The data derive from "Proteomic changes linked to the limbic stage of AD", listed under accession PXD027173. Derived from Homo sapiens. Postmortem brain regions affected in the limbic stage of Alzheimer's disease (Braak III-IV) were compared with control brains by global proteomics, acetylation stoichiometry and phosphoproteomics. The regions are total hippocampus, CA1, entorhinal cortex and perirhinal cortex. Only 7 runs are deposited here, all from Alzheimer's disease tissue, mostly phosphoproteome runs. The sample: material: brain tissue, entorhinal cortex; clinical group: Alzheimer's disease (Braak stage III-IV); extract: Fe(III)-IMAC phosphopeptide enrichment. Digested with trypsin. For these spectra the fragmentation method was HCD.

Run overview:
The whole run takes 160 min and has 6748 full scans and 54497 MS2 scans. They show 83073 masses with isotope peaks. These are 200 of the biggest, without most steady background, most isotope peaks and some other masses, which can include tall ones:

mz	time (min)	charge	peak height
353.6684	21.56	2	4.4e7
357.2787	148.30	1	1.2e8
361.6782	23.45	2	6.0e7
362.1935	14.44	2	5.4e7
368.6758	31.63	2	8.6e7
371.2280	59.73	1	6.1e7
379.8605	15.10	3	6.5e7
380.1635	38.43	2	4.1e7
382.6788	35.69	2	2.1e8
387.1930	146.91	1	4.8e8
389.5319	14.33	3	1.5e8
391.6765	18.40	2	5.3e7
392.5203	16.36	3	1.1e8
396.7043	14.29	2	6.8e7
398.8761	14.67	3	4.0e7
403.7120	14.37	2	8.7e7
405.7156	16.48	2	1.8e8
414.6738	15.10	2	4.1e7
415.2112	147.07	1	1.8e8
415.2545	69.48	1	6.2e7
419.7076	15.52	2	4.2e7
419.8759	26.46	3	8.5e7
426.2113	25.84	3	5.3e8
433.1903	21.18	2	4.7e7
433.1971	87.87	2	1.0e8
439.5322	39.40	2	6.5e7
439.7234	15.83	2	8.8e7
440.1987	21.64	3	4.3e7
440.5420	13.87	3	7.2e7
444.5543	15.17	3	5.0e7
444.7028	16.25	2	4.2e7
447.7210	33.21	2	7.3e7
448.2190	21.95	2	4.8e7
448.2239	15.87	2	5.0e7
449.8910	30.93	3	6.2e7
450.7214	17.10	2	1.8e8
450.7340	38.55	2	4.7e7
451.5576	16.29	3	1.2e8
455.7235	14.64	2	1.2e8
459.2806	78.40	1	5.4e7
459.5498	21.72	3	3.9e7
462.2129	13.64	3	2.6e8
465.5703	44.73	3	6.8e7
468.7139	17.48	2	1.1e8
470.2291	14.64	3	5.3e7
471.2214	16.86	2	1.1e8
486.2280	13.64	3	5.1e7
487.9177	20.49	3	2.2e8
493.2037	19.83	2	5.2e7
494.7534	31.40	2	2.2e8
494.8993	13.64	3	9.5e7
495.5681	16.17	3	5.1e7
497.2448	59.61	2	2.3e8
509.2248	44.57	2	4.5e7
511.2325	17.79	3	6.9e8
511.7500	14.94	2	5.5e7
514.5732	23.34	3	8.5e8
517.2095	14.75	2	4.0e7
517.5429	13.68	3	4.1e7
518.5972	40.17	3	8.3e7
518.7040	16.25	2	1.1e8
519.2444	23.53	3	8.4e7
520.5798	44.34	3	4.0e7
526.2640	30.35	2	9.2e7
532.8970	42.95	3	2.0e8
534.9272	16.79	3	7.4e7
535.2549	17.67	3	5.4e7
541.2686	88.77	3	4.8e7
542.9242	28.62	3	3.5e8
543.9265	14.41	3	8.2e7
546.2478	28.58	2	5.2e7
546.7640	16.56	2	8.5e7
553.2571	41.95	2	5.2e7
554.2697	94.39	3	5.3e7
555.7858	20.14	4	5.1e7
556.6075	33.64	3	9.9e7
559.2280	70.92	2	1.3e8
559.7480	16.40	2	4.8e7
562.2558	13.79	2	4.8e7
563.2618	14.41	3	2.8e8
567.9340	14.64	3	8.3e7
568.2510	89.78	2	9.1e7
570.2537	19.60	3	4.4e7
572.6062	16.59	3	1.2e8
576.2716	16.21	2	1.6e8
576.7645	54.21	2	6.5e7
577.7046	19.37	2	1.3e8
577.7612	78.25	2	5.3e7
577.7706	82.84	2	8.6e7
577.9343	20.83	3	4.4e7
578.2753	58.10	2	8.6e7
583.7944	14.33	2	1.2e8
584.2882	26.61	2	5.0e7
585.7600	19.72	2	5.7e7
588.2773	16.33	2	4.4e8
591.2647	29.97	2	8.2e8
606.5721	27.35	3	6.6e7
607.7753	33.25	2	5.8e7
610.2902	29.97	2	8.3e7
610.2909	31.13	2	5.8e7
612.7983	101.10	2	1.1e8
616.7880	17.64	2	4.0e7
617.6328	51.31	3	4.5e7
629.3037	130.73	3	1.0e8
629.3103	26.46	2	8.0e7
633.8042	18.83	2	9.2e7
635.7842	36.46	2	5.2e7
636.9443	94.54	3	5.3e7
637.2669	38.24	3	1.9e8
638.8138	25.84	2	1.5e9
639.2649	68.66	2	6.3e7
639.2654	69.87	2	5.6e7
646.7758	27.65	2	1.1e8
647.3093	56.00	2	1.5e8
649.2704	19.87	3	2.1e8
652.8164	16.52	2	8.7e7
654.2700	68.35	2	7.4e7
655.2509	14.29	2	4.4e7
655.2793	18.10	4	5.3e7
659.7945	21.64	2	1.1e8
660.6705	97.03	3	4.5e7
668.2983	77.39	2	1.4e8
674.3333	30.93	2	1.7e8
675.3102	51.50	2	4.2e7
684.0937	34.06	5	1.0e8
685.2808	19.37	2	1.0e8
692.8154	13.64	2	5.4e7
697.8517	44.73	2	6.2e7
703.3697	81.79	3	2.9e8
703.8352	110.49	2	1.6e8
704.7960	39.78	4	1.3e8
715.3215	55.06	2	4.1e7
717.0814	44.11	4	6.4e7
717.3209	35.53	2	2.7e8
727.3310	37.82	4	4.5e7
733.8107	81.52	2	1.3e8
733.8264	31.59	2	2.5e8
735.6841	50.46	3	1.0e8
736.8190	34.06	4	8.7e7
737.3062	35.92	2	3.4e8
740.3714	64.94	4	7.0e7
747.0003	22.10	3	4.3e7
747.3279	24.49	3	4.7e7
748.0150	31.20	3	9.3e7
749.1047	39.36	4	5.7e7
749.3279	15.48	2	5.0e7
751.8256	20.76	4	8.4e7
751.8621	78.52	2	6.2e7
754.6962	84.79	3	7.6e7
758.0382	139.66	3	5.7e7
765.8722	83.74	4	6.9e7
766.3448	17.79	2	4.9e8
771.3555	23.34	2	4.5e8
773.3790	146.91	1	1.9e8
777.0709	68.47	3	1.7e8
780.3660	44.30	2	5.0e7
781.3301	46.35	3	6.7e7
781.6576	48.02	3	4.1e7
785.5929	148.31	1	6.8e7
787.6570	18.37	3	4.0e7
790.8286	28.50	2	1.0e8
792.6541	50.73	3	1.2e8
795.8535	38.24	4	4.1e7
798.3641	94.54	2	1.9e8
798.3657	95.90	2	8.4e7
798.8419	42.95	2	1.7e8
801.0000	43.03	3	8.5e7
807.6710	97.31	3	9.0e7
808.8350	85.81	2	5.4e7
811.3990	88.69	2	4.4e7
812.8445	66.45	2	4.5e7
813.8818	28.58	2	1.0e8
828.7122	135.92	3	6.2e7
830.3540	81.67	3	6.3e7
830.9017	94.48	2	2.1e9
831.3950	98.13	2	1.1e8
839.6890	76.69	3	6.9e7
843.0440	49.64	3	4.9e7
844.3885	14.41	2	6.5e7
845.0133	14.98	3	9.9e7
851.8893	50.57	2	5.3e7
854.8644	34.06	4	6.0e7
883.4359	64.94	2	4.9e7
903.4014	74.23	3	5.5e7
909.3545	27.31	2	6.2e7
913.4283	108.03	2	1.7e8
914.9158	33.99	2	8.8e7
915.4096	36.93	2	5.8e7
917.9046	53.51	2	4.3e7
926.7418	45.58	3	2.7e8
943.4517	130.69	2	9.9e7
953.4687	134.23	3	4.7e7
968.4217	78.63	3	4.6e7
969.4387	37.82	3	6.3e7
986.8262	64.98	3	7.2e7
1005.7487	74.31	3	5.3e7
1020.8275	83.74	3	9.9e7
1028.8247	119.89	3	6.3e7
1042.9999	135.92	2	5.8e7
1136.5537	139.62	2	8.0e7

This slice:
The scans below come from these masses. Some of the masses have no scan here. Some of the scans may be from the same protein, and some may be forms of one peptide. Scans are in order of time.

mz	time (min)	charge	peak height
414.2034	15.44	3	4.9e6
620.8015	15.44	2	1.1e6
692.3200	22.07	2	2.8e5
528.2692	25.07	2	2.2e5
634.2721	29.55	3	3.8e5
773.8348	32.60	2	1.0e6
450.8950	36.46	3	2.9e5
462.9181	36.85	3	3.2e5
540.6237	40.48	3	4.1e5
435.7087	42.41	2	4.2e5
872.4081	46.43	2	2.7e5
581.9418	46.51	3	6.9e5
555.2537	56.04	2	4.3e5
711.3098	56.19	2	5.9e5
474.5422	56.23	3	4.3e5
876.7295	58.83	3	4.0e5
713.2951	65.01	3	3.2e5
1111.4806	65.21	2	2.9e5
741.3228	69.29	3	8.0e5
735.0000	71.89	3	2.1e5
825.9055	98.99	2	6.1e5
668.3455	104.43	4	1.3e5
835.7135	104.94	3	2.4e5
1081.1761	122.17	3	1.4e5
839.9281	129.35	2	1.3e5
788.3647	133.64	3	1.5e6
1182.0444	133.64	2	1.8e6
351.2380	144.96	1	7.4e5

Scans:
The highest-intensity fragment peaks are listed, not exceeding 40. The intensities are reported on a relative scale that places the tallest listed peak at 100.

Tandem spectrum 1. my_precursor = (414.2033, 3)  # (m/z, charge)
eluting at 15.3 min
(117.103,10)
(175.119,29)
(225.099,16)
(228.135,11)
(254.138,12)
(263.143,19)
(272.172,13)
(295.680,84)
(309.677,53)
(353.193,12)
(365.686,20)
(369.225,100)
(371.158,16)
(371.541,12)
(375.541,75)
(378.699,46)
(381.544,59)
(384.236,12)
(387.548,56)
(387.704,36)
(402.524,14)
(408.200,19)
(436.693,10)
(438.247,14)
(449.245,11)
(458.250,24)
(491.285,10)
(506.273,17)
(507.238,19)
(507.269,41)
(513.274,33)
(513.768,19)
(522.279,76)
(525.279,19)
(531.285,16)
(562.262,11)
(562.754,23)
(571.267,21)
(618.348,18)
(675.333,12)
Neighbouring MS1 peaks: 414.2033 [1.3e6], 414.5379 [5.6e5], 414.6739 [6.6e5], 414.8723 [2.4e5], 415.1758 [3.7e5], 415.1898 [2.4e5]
Interpreted peaks: y1 (175.119); int. HS (225.099); b2 (228.135); y5-H3PO4 2+ (263.143); y2 (272.172); b5 2+ (309.677); b6 2+ (353.193); y3 (369.225); precursor-H3PO4 3+ (381.544); b3 (384.236); b7-H3PO4 2+ (387.704); precursor-H2O 3+ (408.200); b7 2+ (436.693); y4-H3PO4 (438.247); y8-H3PO4 2+ (458.250); y8 2+ (507.238); y9-H3PO4 2+ (522.279); y5-H3PO4 (525.279); y9-H2O 2+ (562.262); y9-NH3 2+ (562.754); y9 2+ (571.267); b5 (618.348)
Best candidate: VQRPHSS[+79.9663]PPR, almost certain, 98%

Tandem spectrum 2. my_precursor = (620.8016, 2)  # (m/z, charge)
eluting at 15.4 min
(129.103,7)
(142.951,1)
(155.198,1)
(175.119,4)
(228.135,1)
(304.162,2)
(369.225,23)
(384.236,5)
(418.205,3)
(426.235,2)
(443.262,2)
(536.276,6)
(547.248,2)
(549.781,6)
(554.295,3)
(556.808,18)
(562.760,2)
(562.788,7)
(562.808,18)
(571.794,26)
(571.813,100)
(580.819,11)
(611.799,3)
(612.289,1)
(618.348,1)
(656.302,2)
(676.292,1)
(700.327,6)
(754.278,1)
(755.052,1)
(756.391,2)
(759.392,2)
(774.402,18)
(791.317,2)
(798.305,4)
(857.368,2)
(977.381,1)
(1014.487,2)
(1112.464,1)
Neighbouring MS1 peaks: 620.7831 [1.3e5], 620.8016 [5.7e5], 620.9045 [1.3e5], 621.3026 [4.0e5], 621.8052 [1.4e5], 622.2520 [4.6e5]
The same neutral mass as scan 1, in a different charge state and at about the same time. Shared peaks include that scan's b2, b3, b5, y1 and y3.
Interpreted peaks: y1 (175.119); b2 (228.135); y3 (369.225); b3 (384.236); y9-NH3 2+ (562.760); precursor-H3PO4 2+ (571.813); precursor-H2O 2+ (611.799); precursor-NH3 2+ (612.289); b5 (618.348); y7-H3PO4 (759.392); b7-H3PO4 (774.402); y7 (857.368)
Best candidate: VQRPHSS[+79.9663]PPR, highly likely, 90% / VQRPHS[+79.9663]SPPR, less likely, 5%
The peaks do not settle the modification site.

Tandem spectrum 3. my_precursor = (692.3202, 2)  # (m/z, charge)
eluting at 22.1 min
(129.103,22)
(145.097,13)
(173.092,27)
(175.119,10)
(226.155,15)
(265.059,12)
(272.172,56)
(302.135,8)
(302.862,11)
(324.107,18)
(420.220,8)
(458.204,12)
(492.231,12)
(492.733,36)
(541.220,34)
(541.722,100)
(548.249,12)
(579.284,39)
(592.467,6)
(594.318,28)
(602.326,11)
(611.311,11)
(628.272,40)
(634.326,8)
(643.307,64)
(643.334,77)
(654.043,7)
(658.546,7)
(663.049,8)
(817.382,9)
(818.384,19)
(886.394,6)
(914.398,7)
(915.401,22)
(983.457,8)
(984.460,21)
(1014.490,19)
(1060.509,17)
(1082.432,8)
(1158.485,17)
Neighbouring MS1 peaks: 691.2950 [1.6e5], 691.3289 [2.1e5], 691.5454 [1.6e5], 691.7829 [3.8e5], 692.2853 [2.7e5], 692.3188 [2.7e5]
Interpreted peaks: y1 (175.119); b2 (226.155); y2 (272.172); y11-H3PO4 2+ (579.284); y11 2+ (628.272); precursor-H3PO4 2+ (643.334); b10-H3PO4 (1014.490); y10-H3PO4 (1060.509); y10 (1158.485)
Best candidate: KPPATTYEGS[+79.9663]PR, more likely than not, 70% / KPPAT[+79.9663]TYEGSPR, less likely, 10% / KPPATT[+79.9663]YEGSPR, less likely, 10%
The peaks do not settle the modification site.

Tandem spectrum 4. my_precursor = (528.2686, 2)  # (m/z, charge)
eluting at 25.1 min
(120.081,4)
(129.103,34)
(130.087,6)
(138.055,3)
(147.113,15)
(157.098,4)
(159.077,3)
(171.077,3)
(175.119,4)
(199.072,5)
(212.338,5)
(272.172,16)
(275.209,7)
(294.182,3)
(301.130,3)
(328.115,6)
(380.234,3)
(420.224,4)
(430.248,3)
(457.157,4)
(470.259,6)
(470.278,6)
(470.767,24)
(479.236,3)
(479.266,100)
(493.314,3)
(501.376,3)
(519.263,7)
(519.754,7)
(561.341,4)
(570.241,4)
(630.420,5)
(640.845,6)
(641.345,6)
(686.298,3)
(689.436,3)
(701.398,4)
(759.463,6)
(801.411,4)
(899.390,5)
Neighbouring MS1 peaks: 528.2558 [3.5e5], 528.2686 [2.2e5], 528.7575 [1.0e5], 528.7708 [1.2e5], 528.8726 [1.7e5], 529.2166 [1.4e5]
Interpreted peaks: immonium F (120.081); y1-H2O (129.103); y1-NH3 (130.087); y1 (147.113); y2 (275.209); y4 (493.314); precursor-H2O 2+ (519.263); precursor-NH3 2+ (519.754); y6 (689.436)
Best candidate: QAS[+79.9663]PVAFKK, almost certain, 98%

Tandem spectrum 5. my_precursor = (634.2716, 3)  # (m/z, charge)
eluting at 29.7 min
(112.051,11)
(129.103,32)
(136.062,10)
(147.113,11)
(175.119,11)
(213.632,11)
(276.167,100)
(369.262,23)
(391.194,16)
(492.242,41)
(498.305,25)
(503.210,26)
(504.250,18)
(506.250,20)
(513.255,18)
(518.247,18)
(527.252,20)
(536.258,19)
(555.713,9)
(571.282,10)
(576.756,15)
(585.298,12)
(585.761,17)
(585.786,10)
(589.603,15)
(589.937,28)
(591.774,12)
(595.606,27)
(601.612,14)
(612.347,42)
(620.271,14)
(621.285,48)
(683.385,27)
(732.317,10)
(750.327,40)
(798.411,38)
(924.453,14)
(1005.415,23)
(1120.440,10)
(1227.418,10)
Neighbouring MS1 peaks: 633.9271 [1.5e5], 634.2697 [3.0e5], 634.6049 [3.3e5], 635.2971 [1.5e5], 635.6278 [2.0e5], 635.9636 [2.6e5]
Interpreted peaks: y1 (175.119); y2 (276.167); b3 (369.262); y3 (391.194); y4 (492.242); b4 (498.305); b9-NH3 2+ (503.210); b10-H3PO4 2+ (527.252); b11-H3PO4 2+ (591.774); precursor-H3PO4 3+ (601.612); b5 (612.347); y5 (621.285); b6 (683.385); y6-H2O (732.317); y6 (750.327); b7 (798.411); b9-H3PO4 (924.453); b9-NH3 (1005.415); y10-H3PO4 (1120.440)
Best candidate: RVIENADGS[+79.9663]EEETDTR, almost certain, 99%

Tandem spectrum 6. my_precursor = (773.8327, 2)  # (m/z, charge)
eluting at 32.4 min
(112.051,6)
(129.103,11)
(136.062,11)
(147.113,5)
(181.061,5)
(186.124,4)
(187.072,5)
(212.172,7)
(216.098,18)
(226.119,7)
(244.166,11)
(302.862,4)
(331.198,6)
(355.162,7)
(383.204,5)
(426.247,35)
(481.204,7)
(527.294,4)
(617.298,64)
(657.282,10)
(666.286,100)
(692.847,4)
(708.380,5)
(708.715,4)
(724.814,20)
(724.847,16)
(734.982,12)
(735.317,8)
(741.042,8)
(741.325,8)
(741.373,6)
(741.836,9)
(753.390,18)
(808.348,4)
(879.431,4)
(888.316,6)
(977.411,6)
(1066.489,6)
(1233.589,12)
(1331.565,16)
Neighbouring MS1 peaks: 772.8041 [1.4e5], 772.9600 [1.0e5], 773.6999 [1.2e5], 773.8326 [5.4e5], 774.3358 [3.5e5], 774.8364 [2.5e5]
Interpreted peaks: int. EG (187.072); b2 (216.098); int. QP (226.119); int. PGAE (355.162); y4 (426.247); y5 (527.294); y13-H3PO4 2+ (617.298); y13-H2O 2+ (657.282); y13 2+ (666.286); precursor-H3PO4 2+ (724.847); y7 (753.390); y9-H3PO4 (879.431); y9 (977.411); y13-H3PO4 (1233.589); y13 (1331.565)
Best candidate: SQPGAEGS[+79.9663]PETPPGR, highly likely, 90%

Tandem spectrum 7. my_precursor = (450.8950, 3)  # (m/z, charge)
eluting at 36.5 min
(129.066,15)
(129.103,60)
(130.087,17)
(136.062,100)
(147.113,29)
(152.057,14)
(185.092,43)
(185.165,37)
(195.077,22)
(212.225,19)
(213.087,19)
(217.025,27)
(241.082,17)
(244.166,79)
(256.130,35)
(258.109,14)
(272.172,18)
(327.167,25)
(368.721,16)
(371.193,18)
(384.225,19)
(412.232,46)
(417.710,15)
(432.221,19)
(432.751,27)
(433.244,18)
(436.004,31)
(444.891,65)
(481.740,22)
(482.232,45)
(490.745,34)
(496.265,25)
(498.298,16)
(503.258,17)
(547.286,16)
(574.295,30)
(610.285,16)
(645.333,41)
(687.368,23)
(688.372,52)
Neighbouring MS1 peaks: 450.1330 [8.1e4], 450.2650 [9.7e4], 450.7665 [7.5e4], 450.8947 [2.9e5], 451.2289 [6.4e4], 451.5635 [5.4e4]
Interpreted peaks: y1-H2O (129.103); y1-NH3 (130.087); y1 (147.113); b2-NH3 (241.082); y2 (244.166); b2 (258.109); b3 (371.193); y4-H3PO4 (384.225); y7-H2O 2+ (417.710); precursor-H2O 3+ (444.891); y8-H2O 2+ (481.740); y8 2+ (490.745); y9-H3PO4 2+ (498.298); y9 2+ (547.286)
Best candidate: QEIQELKAS[+79.9663]PK, almost certain, 99%

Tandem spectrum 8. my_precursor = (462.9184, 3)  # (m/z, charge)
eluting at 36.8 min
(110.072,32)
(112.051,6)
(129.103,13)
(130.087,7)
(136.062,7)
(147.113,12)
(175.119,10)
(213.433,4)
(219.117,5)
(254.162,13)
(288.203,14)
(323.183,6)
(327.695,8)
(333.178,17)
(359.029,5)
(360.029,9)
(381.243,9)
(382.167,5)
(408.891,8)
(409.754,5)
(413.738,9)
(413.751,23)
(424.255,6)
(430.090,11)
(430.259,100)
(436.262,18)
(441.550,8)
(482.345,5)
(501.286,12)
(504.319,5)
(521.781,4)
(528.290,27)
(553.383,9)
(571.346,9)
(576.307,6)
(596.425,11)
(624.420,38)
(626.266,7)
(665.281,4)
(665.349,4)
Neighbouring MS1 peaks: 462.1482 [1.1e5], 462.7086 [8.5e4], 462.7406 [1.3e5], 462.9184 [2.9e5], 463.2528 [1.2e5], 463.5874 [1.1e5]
Interpreted peaks: immonium H (110.072); y1 (175.119); y2 (288.203); y6-H3PO4 2+ (333.178); b7 2+ (381.243); y6 2+ (382.167); b8 2+ (409.754); precursor-H3PO4 3+ (430.259); b4 (482.345); b10-H3PO4 2+ (501.286); y5-H3PO4 (528.290); b5 (553.383); a6 (596.425); b6 (624.420); y5 (626.266); y6-H3PO4 (665.349)
Best candidate: RVLIAAHGNS[+79.9663]LR, almost certain, 99%

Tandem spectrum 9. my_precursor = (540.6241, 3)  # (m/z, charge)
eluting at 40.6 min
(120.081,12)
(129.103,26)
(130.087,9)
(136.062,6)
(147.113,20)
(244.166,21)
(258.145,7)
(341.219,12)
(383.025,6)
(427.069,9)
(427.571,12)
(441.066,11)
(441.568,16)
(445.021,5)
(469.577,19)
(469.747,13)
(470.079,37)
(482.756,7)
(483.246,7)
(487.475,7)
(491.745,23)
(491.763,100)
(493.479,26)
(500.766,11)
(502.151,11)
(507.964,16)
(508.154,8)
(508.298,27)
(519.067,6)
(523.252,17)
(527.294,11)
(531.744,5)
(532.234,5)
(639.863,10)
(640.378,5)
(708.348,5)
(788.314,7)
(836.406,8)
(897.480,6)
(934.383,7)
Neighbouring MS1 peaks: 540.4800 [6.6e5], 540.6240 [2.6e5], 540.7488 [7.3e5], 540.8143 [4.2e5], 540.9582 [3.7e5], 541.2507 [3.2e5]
Compared with scan 7, the neutral mass is about 269.19 Da heavier. The peaks in common include scan 7's y1 and y2. Shifted by that mass: scan 7's b2 to 527.294 (b4 here), b3 to 640.378 (b5 here).
Interpreted peaks: y1-H2O (129.103); y1-NH3 (130.087); y1 (147.113); y2 (244.166); precursor-H3PO4 3+ (507.964); precursor-H3PO4 3+ iso1 (508.298); b4 (527.294); b11-H3PO4 2+ (639.863); b5 (640.378); b7 (897.480)
Best candidate: IRQEIQELKAS[+79.9663]PK, highly likely, 90%

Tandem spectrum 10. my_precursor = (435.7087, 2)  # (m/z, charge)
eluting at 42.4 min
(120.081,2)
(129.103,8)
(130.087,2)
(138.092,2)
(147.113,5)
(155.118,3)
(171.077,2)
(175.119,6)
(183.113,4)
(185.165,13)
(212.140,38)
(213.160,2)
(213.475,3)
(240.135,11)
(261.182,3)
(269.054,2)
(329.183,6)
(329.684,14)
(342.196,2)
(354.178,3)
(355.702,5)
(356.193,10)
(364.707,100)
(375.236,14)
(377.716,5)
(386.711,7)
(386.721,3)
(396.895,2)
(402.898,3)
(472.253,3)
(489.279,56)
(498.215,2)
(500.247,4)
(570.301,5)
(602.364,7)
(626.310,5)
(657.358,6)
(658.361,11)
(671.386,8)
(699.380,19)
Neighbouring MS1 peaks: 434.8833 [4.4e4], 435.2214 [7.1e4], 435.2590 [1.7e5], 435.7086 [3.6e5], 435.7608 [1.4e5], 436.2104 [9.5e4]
Interpreted peaks: b2-H3PO4 (171.077); y1 (175.119); b2 (269.054); y3 (375.236); precursor-H3PO4 2+ (386.721); y4-NH3 (472.253); y4 (489.279); y5 (602.364); y6-H3PO4 (671.386)
Best candidate: TS[+79.9663]INSLR, highly likely, 85% / T[+79.9663]SINSLR, less likely, 10%
The peaks do not settle the modification site.

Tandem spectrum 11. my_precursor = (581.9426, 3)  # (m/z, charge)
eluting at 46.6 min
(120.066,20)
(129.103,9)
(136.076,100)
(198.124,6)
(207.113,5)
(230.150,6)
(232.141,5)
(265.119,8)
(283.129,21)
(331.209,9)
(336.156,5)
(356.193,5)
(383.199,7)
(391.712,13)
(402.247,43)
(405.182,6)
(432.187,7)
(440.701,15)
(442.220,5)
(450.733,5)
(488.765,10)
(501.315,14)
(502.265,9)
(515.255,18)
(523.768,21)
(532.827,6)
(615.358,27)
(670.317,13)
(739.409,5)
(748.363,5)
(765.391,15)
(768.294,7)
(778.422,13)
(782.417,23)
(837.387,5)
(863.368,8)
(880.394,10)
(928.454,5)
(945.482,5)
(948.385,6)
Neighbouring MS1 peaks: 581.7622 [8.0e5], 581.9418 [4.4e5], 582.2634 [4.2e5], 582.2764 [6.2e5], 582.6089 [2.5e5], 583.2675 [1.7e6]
Interpreted peaks: immonium Y (136.076); b2 (230.150); y2 (232.141); int. TY (265.119); y3 (331.209); y4 (402.247); y9 2+ (488.765); y5 (501.315); y6 (615.358); b7-H3PO4 (670.317); b7 (768.294); y7 (778.422); b9-H2O (948.385)
Best candidate: TKS[+79.9663]QGGEPTYNVAVGR, highly likely, 95% / T[+79.9663]KSQGGEPTYNVAVGR, less likely, 5%
The peaks do not settle the modification site.

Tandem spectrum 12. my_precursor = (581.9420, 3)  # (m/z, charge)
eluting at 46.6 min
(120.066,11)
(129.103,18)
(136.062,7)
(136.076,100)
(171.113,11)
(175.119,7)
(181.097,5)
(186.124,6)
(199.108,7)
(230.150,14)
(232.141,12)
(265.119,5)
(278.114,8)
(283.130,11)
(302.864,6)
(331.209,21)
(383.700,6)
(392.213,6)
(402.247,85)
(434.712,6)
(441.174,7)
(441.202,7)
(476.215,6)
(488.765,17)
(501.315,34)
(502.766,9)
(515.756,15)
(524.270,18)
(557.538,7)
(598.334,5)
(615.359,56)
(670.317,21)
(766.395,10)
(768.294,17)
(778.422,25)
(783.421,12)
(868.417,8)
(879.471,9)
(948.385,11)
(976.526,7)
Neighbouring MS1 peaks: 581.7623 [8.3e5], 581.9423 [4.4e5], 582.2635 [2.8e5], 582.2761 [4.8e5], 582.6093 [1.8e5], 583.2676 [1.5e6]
The same precursor as scan 11 and at about the same time. The peaks in common include that scan's b7, y2, y3, y4, y5, y6, y7 and y9 2+.
Interpreted peaks: immonium Y (136.076); int. VA (171.113); y1 (175.119); int. PT-H2O (181.097); int. PT (199.108); b2 (230.150); y2 (232.141); int. TY (265.119); int. YN (278.114); y3 (331.209); y4 (402.247); b9-H3PO4 2+ (434.712); int. PTYN (476.215); y9 2+ (488.765); y5 (501.315); y6-NH3 (598.334); y6 (615.359); b7-H3PO4 (670.317); b7 (768.294); y7 (778.422); b9-H3PO4 (868.417); y8 (879.471); b9-H2O (948.385); y9 (976.526)
Best candidate: TKS[+79.9663]QGGEPTYNVAVGR, highly likely, 95%

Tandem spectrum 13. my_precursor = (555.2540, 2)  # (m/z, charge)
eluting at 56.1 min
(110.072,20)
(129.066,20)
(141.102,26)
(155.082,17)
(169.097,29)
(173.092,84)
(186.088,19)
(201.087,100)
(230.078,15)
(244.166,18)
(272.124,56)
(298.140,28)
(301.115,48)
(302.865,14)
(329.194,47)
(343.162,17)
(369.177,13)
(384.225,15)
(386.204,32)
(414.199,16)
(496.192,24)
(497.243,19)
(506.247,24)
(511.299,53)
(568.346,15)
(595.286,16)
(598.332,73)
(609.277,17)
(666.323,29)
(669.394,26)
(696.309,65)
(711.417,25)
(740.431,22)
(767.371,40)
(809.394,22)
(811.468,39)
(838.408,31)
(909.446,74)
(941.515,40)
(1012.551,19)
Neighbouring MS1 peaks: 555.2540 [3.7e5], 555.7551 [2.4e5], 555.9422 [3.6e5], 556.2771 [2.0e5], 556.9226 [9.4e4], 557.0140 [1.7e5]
Interpreted peaks: b2 (129.066); b3 (186.088); int. GGD (230.078); b4 (301.115); y3 (329.194); int. GGDL (343.162); a5 (386.204); b5 (414.199); y4 (496.192); y5-H3PO4 (511.299); y6-H3PO4 (598.332); y5 (609.277); y6 (696.309); y7-H3PO4 (711.417); y7 (809.394)
Best candidate: AGGDLSLS[+79.9663]PGR, almost certain, 99%

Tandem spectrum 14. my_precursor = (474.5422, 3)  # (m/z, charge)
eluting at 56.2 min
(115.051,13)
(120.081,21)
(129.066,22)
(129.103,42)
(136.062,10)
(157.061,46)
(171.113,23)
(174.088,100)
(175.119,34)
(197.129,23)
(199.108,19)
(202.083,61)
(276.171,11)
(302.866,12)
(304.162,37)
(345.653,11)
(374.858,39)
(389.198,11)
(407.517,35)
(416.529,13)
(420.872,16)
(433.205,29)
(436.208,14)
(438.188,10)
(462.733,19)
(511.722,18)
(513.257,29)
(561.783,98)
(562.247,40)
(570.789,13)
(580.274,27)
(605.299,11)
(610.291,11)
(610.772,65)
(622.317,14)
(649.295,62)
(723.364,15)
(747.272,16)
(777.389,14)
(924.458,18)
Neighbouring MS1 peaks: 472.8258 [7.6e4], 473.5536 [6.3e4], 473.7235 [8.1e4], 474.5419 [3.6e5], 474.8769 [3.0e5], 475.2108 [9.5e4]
Interpreted peaks: immonium F (120.081); int. PT-CO (171.113); a2 (174.088); y1 (175.119); int. PT (199.108); b2 (202.083); int. FK (276.171); y2 (304.162); y6-H3PO4 2+ (389.198); y9 3+ (407.517); y3 (433.205); y6 2+ (438.188); y7-H3PO4 2+ (462.733); y7 2+ (511.722); y8-H3PO4 2+ (513.257); y9-H3PO4 2+ (561.783); y8 2+ (562.247); y4 (580.274); y10-H3PO4 2+ (605.299); y9 2+ (610.772); y5-H3PO4 (649.295); y5 (747.272); y6-H3PO4 (777.389); y7-H3PO4 (924.458)
Best candidate: NSPTFKS[+79.9663]FEER, almost certain, 99%

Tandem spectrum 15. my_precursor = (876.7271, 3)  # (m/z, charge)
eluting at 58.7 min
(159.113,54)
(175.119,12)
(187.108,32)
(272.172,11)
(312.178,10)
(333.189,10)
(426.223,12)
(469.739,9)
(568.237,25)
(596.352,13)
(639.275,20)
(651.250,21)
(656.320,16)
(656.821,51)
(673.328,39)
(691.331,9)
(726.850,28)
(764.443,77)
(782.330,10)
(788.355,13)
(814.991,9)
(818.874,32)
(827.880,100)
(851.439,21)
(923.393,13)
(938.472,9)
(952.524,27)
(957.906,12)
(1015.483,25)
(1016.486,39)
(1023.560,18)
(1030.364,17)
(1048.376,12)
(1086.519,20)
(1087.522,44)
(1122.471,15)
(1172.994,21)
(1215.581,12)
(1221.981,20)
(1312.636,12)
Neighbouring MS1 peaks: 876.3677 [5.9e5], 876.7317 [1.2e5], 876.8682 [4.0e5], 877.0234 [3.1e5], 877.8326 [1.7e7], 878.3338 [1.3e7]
Interpreted peaks: y1 (175.119); y2 (272.172); y5 (596.352); b6-H3PO4 (651.250); y7 (764.443); y9 (952.524); y10 (1023.560); b9-H2O (1030.364); b9 (1048.376); b22 2+ (1122.471)
Best candidate: NHDSS[+79.9663]QPTTPSQSSAASTPAPNLPR, about even, 50% / NHDS[+79.9663]SQPTTPSQSSAASTPAPNLPR, less likely, 35%
The peaks do not settle the modification site.

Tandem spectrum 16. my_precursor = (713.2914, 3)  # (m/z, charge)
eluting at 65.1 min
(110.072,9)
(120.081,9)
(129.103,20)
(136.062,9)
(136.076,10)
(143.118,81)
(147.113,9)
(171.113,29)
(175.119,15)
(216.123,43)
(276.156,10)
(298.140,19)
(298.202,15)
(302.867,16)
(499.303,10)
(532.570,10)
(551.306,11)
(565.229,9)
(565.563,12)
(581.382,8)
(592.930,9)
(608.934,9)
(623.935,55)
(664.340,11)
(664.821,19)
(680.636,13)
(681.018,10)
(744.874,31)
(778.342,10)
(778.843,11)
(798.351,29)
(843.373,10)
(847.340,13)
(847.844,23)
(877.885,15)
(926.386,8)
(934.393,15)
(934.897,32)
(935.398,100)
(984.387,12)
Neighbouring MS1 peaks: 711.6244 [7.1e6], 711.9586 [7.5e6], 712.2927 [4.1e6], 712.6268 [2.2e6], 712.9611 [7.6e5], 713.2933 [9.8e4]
Interpreted peaks: immonium H (110.072); y1 (175.119); y5 2+ (276.156); b3-H2O (298.140); y5 (551.306); y10-NH3 2+ (565.229); precursor-H3PO4 3+ (680.636); y15-H3PO4 2+ (798.351); y15 2+ (847.340); y15 2+ iso1 (847.844)
Best candidate: DSLEPSSM[+15.9949]EAS[+79.9663]PEMHPAAR, about even, 50%

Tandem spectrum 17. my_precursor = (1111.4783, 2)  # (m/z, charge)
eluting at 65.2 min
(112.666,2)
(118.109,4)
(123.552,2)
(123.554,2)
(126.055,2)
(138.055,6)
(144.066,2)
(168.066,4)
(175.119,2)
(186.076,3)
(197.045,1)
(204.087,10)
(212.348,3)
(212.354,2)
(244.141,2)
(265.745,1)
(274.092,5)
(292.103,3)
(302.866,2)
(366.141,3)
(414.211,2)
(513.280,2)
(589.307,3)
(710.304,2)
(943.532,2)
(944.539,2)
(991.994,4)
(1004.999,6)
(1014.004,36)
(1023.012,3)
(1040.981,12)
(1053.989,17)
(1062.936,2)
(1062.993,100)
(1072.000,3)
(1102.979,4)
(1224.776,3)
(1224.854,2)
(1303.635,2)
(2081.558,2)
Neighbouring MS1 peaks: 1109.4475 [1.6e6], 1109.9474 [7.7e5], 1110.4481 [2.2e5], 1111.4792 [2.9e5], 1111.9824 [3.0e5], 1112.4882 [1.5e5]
Interpreted peaks: y1 (175.119); b2 (244.141); b4-H3PO4 (414.211); b5-H3PO4 (513.280); y6 (589.307); y9 (943.532); y9 iso1 (944.539); precursor-NH3 2+ (1102.979)
Best candidate: SRTS[+79.9663]VQT[+79.9663]EDDQLIAGQSAR, about even, 45% / SRT[+79.9663]SVQT[+79.9663]EDDQLIAGQSAR, less likely, 20% / S[+79.9663]RTSVQT[+79.9663]EDDQLIAGQSAR, less likely, 20%
The peaks do not settle the modification site.

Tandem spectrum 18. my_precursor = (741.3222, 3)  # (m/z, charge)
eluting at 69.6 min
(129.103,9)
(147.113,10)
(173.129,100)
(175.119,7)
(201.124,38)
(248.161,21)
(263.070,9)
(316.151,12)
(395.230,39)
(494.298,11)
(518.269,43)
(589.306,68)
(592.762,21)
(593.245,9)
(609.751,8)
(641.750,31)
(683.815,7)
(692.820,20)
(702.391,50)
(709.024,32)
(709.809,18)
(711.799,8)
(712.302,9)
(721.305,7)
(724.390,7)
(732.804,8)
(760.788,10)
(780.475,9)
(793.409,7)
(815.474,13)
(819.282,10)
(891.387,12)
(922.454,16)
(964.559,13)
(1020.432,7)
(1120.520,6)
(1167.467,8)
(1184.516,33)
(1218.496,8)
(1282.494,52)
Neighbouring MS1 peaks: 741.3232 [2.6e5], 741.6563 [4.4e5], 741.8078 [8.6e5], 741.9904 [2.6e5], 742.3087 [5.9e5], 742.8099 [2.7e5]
Interpreted peaks: y1 (175.119); y5 (518.269); y6 (589.306); b5-H3PO4 (593.245); y7 (702.391); b12-H3PO4 2+ (711.799); b12-H3PO4 2+ iso1 (712.302); b6-H3PO4 (721.305); b12 2+ (760.788); y8 (815.474); b6 (819.282)
Best candidate: S[+79.9663]RTS[+79.9663]VQTEDDQLIAGQSAR, about even, 45% / S[+79.9663]RT[+79.9663]SVQTEDDQLIAGQSAR, less likely, 20% / SRT[+79.9663]S[+79.9663]VQTEDDQLIAGQSAR, less likely, 20%
The peaks do not settle the modification site.

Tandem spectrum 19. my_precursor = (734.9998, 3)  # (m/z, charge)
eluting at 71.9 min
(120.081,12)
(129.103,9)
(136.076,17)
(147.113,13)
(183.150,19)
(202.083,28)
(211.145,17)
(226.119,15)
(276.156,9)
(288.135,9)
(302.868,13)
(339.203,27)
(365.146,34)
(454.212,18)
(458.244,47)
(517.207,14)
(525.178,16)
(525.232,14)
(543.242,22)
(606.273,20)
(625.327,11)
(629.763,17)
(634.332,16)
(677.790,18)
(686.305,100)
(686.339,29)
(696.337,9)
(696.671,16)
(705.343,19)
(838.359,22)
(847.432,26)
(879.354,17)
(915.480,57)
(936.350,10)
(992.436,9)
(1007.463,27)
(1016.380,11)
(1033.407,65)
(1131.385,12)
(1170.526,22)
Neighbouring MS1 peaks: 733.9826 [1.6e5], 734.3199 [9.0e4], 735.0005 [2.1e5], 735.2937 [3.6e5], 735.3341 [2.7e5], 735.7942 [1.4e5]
Interpreted peaks: y1-H2O (129.103); y1 (147.113); y2 (276.156); y8 2+ (458.244); b5-H2O (525.232); b5 (543.242); y5 (606.273); y12-H2O 2+ (625.327); y12 2+ (634.332); y6 (705.343); b8-H3PO4 (838.359); y8 (915.480)
Best candidate: TPESQPDT[+79.9663]PPGTPLVSQDEK, about even, 50% / T[+79.9663]PESQPDTPPGTPLVSQDEK, less likely, 30% / TPES[+79.9663]QPDTPPGTPLVSQDEK, less likely, 5%
The peaks do not settle the modification site.

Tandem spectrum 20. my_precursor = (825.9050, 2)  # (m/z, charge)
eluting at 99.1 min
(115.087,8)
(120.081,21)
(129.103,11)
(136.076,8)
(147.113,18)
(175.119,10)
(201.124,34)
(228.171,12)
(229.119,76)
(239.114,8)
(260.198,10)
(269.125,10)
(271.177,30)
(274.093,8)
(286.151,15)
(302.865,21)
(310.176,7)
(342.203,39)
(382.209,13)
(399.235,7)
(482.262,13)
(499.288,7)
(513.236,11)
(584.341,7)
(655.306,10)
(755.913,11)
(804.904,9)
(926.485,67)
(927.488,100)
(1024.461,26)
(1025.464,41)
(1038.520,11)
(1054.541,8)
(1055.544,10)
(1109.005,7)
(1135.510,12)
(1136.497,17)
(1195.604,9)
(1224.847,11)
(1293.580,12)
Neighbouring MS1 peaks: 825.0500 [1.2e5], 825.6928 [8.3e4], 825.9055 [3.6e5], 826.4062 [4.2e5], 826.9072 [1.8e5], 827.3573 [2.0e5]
Interpreted peaks: -
Best candidate: not identified

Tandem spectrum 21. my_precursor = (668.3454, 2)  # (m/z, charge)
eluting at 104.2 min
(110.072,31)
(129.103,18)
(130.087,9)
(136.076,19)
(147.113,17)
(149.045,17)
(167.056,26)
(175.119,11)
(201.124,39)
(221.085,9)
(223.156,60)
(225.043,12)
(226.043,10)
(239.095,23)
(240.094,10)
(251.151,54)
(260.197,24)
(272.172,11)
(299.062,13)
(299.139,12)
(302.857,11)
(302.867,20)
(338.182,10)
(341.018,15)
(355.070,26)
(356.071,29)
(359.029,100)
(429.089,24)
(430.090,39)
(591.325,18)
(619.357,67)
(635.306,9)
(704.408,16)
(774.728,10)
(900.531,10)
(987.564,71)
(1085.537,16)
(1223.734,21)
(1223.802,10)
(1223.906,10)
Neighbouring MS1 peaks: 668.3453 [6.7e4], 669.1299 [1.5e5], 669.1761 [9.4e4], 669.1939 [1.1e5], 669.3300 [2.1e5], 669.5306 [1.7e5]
Interpreted peaks: immonium H (110.072); y1 (175.119); a2 (223.156); b2 (251.151); b3 (338.182); y5 (591.325); precursor-H3PO4 2+ (619.357); y6 (704.408); y8-H3PO4 (900.531); y9-H3PO4 (987.564); y9 (1085.537)
Best candidate: HISLT[+79.9663]LPATFR, highly likely, 95%

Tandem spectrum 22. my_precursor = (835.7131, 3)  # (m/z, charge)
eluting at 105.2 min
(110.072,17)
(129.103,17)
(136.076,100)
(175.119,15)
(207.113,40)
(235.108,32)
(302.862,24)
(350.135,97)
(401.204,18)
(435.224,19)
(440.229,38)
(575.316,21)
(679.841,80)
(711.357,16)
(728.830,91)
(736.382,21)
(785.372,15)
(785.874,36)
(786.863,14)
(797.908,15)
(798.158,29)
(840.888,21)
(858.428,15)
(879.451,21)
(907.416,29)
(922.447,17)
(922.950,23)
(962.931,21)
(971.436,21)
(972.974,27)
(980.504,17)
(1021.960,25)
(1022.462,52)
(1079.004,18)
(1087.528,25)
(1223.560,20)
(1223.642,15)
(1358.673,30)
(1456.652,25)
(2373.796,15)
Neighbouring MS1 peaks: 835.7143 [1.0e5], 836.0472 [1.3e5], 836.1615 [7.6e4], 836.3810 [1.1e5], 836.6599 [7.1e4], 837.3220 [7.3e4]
Interpreted peaks: immonium Y (136.076); y1 (175.119); a2 (207.113); b2 (235.108); b3 (350.135); int. ADLT (401.204); y5 (575.316); y12-H3PO4 2+ (679.841); y12 2+ (728.830); y13-H3PO4 2+ (736.382); y13 2+ (785.372); y14-NH3 2+ (840.888); y16-H3PO4 2+ (922.447); y16-H3PO4 2+ iso1 (922.950); y16-NH3 2+ (962.931); y16 2+ (971.436); y17-H3PO4 2+ (972.974); y17 2+ (1021.960); y17 2+ iso1 (1022.462); y12-H3PO4 (1358.673); y12 (1456.652)
Best candidate: YADLTEDQLPSC[+57.0215]ES[+79.9663]LKDTIAR, more likely than not, 75% / YADLTEDQLPS[+79.9663]C[+57.0215]ESLKDTIAR, less likely, 15%
The peaks do not settle the modification site.

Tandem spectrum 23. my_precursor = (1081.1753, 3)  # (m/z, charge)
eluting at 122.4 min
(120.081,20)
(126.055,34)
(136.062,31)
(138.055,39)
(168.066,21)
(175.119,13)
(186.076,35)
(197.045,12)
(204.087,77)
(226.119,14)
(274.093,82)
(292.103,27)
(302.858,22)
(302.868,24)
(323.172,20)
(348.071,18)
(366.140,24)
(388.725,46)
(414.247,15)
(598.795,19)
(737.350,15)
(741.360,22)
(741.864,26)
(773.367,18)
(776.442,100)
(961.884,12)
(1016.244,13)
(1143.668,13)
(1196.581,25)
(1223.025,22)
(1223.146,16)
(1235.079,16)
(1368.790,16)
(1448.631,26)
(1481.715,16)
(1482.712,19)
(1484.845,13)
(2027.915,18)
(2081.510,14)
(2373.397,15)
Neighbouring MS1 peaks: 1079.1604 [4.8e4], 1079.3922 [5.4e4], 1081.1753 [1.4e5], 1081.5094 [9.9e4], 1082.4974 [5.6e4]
Interpreted peaks: immonium F (120.081); y1 (175.119); y8 2+ (388.725); y4 (414.247); y12 2+ (598.795); y15 2+ (741.360); y15 2+ iso1 (741.864); b8 (773.367); y8 (776.442); y12 (1196.581); y15 (1481.715); y15 iso1 (1482.712); b20-NH3 (2027.915)
Best candidate: GTTPSDLTPDDSPLQSFPTSPAAT[+79.9663]PPPAPAAR isolated at M+1, about even, 50% / GTTPSDLTPDDSPLQ[+0.9840]SFPTSPAAT[+79.9663]PPPAPAAR, less likely, 10%
Deamidation and a 13C precursor both add about 1 Da.

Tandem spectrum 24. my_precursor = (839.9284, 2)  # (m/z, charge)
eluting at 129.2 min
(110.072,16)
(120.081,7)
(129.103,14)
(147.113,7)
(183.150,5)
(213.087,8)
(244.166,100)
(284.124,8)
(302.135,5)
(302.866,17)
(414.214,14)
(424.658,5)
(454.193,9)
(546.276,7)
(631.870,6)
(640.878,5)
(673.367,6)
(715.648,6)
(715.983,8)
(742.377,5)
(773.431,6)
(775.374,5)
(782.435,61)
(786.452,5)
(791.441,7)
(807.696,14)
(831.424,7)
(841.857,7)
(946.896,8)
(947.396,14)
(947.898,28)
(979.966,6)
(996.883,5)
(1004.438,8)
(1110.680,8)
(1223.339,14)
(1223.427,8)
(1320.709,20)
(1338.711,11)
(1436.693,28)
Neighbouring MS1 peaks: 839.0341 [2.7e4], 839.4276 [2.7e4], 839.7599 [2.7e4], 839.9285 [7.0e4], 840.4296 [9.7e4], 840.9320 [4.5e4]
Interpreted peaks: y1-H2O (129.103); y1 (147.113); b2-H2O (213.087); y2 (244.166); b3-H2O (284.124); b3 (302.135); y5 (673.367); y6 (786.452)
Best candidate: [+42.0106]-TSATS[+79.9663]PIILKWDPK, more likely than not, 70% / [+42.0106]-TSAT[+79.9663]SPIILKWDPK, less likely, 10%
The peaks do not settle the modification site.

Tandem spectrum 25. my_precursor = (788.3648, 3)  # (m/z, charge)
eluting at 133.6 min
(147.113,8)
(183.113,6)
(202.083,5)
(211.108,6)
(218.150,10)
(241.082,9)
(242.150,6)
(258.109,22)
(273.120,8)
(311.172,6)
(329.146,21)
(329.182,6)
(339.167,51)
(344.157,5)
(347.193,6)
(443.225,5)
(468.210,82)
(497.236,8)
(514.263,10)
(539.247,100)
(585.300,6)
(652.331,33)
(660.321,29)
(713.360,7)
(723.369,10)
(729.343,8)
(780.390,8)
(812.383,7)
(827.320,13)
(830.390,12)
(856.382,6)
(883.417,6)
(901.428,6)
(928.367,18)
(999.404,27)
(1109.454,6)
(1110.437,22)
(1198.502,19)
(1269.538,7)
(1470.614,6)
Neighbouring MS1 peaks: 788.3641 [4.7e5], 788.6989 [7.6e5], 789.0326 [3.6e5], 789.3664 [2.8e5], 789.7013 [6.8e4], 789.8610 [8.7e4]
Interpreted peaks: y1 (147.113); a2 (183.113); int. SN (202.083); b2 (211.108); y2 (218.150); int. IAG (242.150); int. QE (258.109); int. SNA (273.120); a3 (311.172); int. QEA (329.146); y3-H2O (329.182); b3 (339.167); int. SNAA (344.157); y3 (347.193); b4 (468.210); b5 (539.247); b6 (652.331); y6 (660.321); b7 (723.369); y7-H3PO4 (729.343); b8 (780.390); y7 (827.320); y8-H3PO4 (830.390); y17 2+ (856.382); y9-H3PO4 (901.428); y8 (928.367); y9 (999.404); y10-H2O (1109.454); y10-NH3 (1110.437); y11 (1198.502); y12 (1269.538); y14 (1470.614)
Best candidate: [-17.0265]-QVQEAIAGISNAAQATS[+79.9663]PTDEAK, almost certain, 99%

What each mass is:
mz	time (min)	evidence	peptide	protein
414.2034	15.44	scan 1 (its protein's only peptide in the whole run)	VQRPHSS[+79.9663]PPR	TCP11L1 (rests on one peptide)
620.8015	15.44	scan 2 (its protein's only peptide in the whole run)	VQRPHSS[+79.9663]PPR (site uncertain)	TCP11L1 (rests on one peptide)
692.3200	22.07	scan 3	KPPATTYEGS[+79.9663]PR (site uncertain)	BEGAIN
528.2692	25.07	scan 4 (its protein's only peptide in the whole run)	QAS[+79.9663]PVAFKK	NPY1R (rests on one peptide)
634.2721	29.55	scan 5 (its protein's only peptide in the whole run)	RVIENADGS[+79.9663]EEETDTR	MYH11 (rests on one peptide)
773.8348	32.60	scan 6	SQPGAEGS[+79.9663]PETPPGR	CHRM1
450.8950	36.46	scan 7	QEIQELKAS[+79.9663]PK	VPS11
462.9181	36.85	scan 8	RVLIAAHGNS[+79.9663]LR	PGAM1 (or a close relative)
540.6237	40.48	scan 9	IRQEIQELKAS[+79.9663]PK	VPS11
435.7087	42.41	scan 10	TS[+79.9663]INSLR (site uncertain)	JPH3
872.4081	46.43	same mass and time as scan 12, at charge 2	TKS[+79.9663]QGGEPTYNVAVGR	PFN2 (or a close relative)
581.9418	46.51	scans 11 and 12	TKS[+79.9663]QGGEPTYNVAVGR	PFN2 (or a close relative)
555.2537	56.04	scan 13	AGGDLSLS[+79.9663]PGR	BEGAIN
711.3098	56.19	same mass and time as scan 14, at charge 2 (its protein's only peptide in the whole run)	NSPTFKS[+79.9663]FEER	TPD52L1 (rests on one peptide)
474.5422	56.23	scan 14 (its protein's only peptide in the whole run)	NSPTFKS[+79.9663]FEER	TPD52L1 (rests on one peptide)
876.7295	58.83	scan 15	NHDSS[+79.9663]QPTTPSQSSAASTPAPNLPR (site uncertain)	MVB12B
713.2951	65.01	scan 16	DSLEPSSM[+15.9949]EAS[+79.9663]PEMHPAAR (uncertain)	BEGAIN, if the peptide is right
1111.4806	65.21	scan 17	SRTS[+79.9663]VQT[+79.9663]EDDQLIAGQSAR (site uncertain)	CTNNA2 (or a close relative)
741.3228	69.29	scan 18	S[+79.9663]RTS[+79.9663]VQTEDDQLIAGQSAR (site uncertain)	CTNNA2 (or a close relative)
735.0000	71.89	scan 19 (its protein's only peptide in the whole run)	TPESQPDT[+79.9663]PPGTPLVSQDEK (site uncertain)	PNKP (rests on one peptide)
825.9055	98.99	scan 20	not assigned	-
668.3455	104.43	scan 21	HISLT[+79.9663]LPATFR	MVB12B
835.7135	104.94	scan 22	YADLTEDQLPSC[+57.0215]ES[+79.9663]LKDTIAR (site uncertain)	PGAM1
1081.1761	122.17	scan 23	GTTPSDLTPDDSPLQSFPTSPAAT[+79.9663]PPPAPAAR isolated at M+1 (only a guess)	JPH3, if the peptide is right
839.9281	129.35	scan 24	[+42.0106]-TSATS[+79.9663]PIILKWDPK (site uncertain)	CTNNA2
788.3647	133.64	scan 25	[-17.0265]-QVQEAIAGISNAAQATS[+79.9663]PTDEAK	CTNNA2
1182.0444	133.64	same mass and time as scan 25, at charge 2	[-17.0265]-QVQEAIAGISNAAQATS[+79.9663]PTDEAK	CTNNA2
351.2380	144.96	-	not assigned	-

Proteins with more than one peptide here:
- Scans 3 and 13: 2 peptides of Brain-enriched guanylate kinase-associated protein (BEGAIN, Q9BUH8). These scans cover residues 337-348 and 495-505 of its 593 residues. Scan 16 may belong here too.
- Scans 7 and 9: 2 peptides of Vacuolar protein sorting-associated protein 11 homolog (VPS11, Q9H270). These scans cover residues 803-815 of its 941 residues.
- Scans 8 and 22: 2 peptides of Phosphoglycerate mutase 1 (PGAM1, P18669). These scans cover residues 142-162 and 180-191 of its 254 residues. 1 of the peptides could also come from a close relative.
- Scans 15 and 21: 2 peptides of Multivesicular body subunit 12B (MVB12B, Q9H7P6). These scans cover residues 197-232 of its 319 residues.
- Scans 17, 18, 24 and 25: 3 peptides of Catenin alpha-2 (CTNNA2, P26232). These scans cover residues 2-15, 246-268 and 651-669 of its 953 residues. 1 of the peptides could also come from a close relative.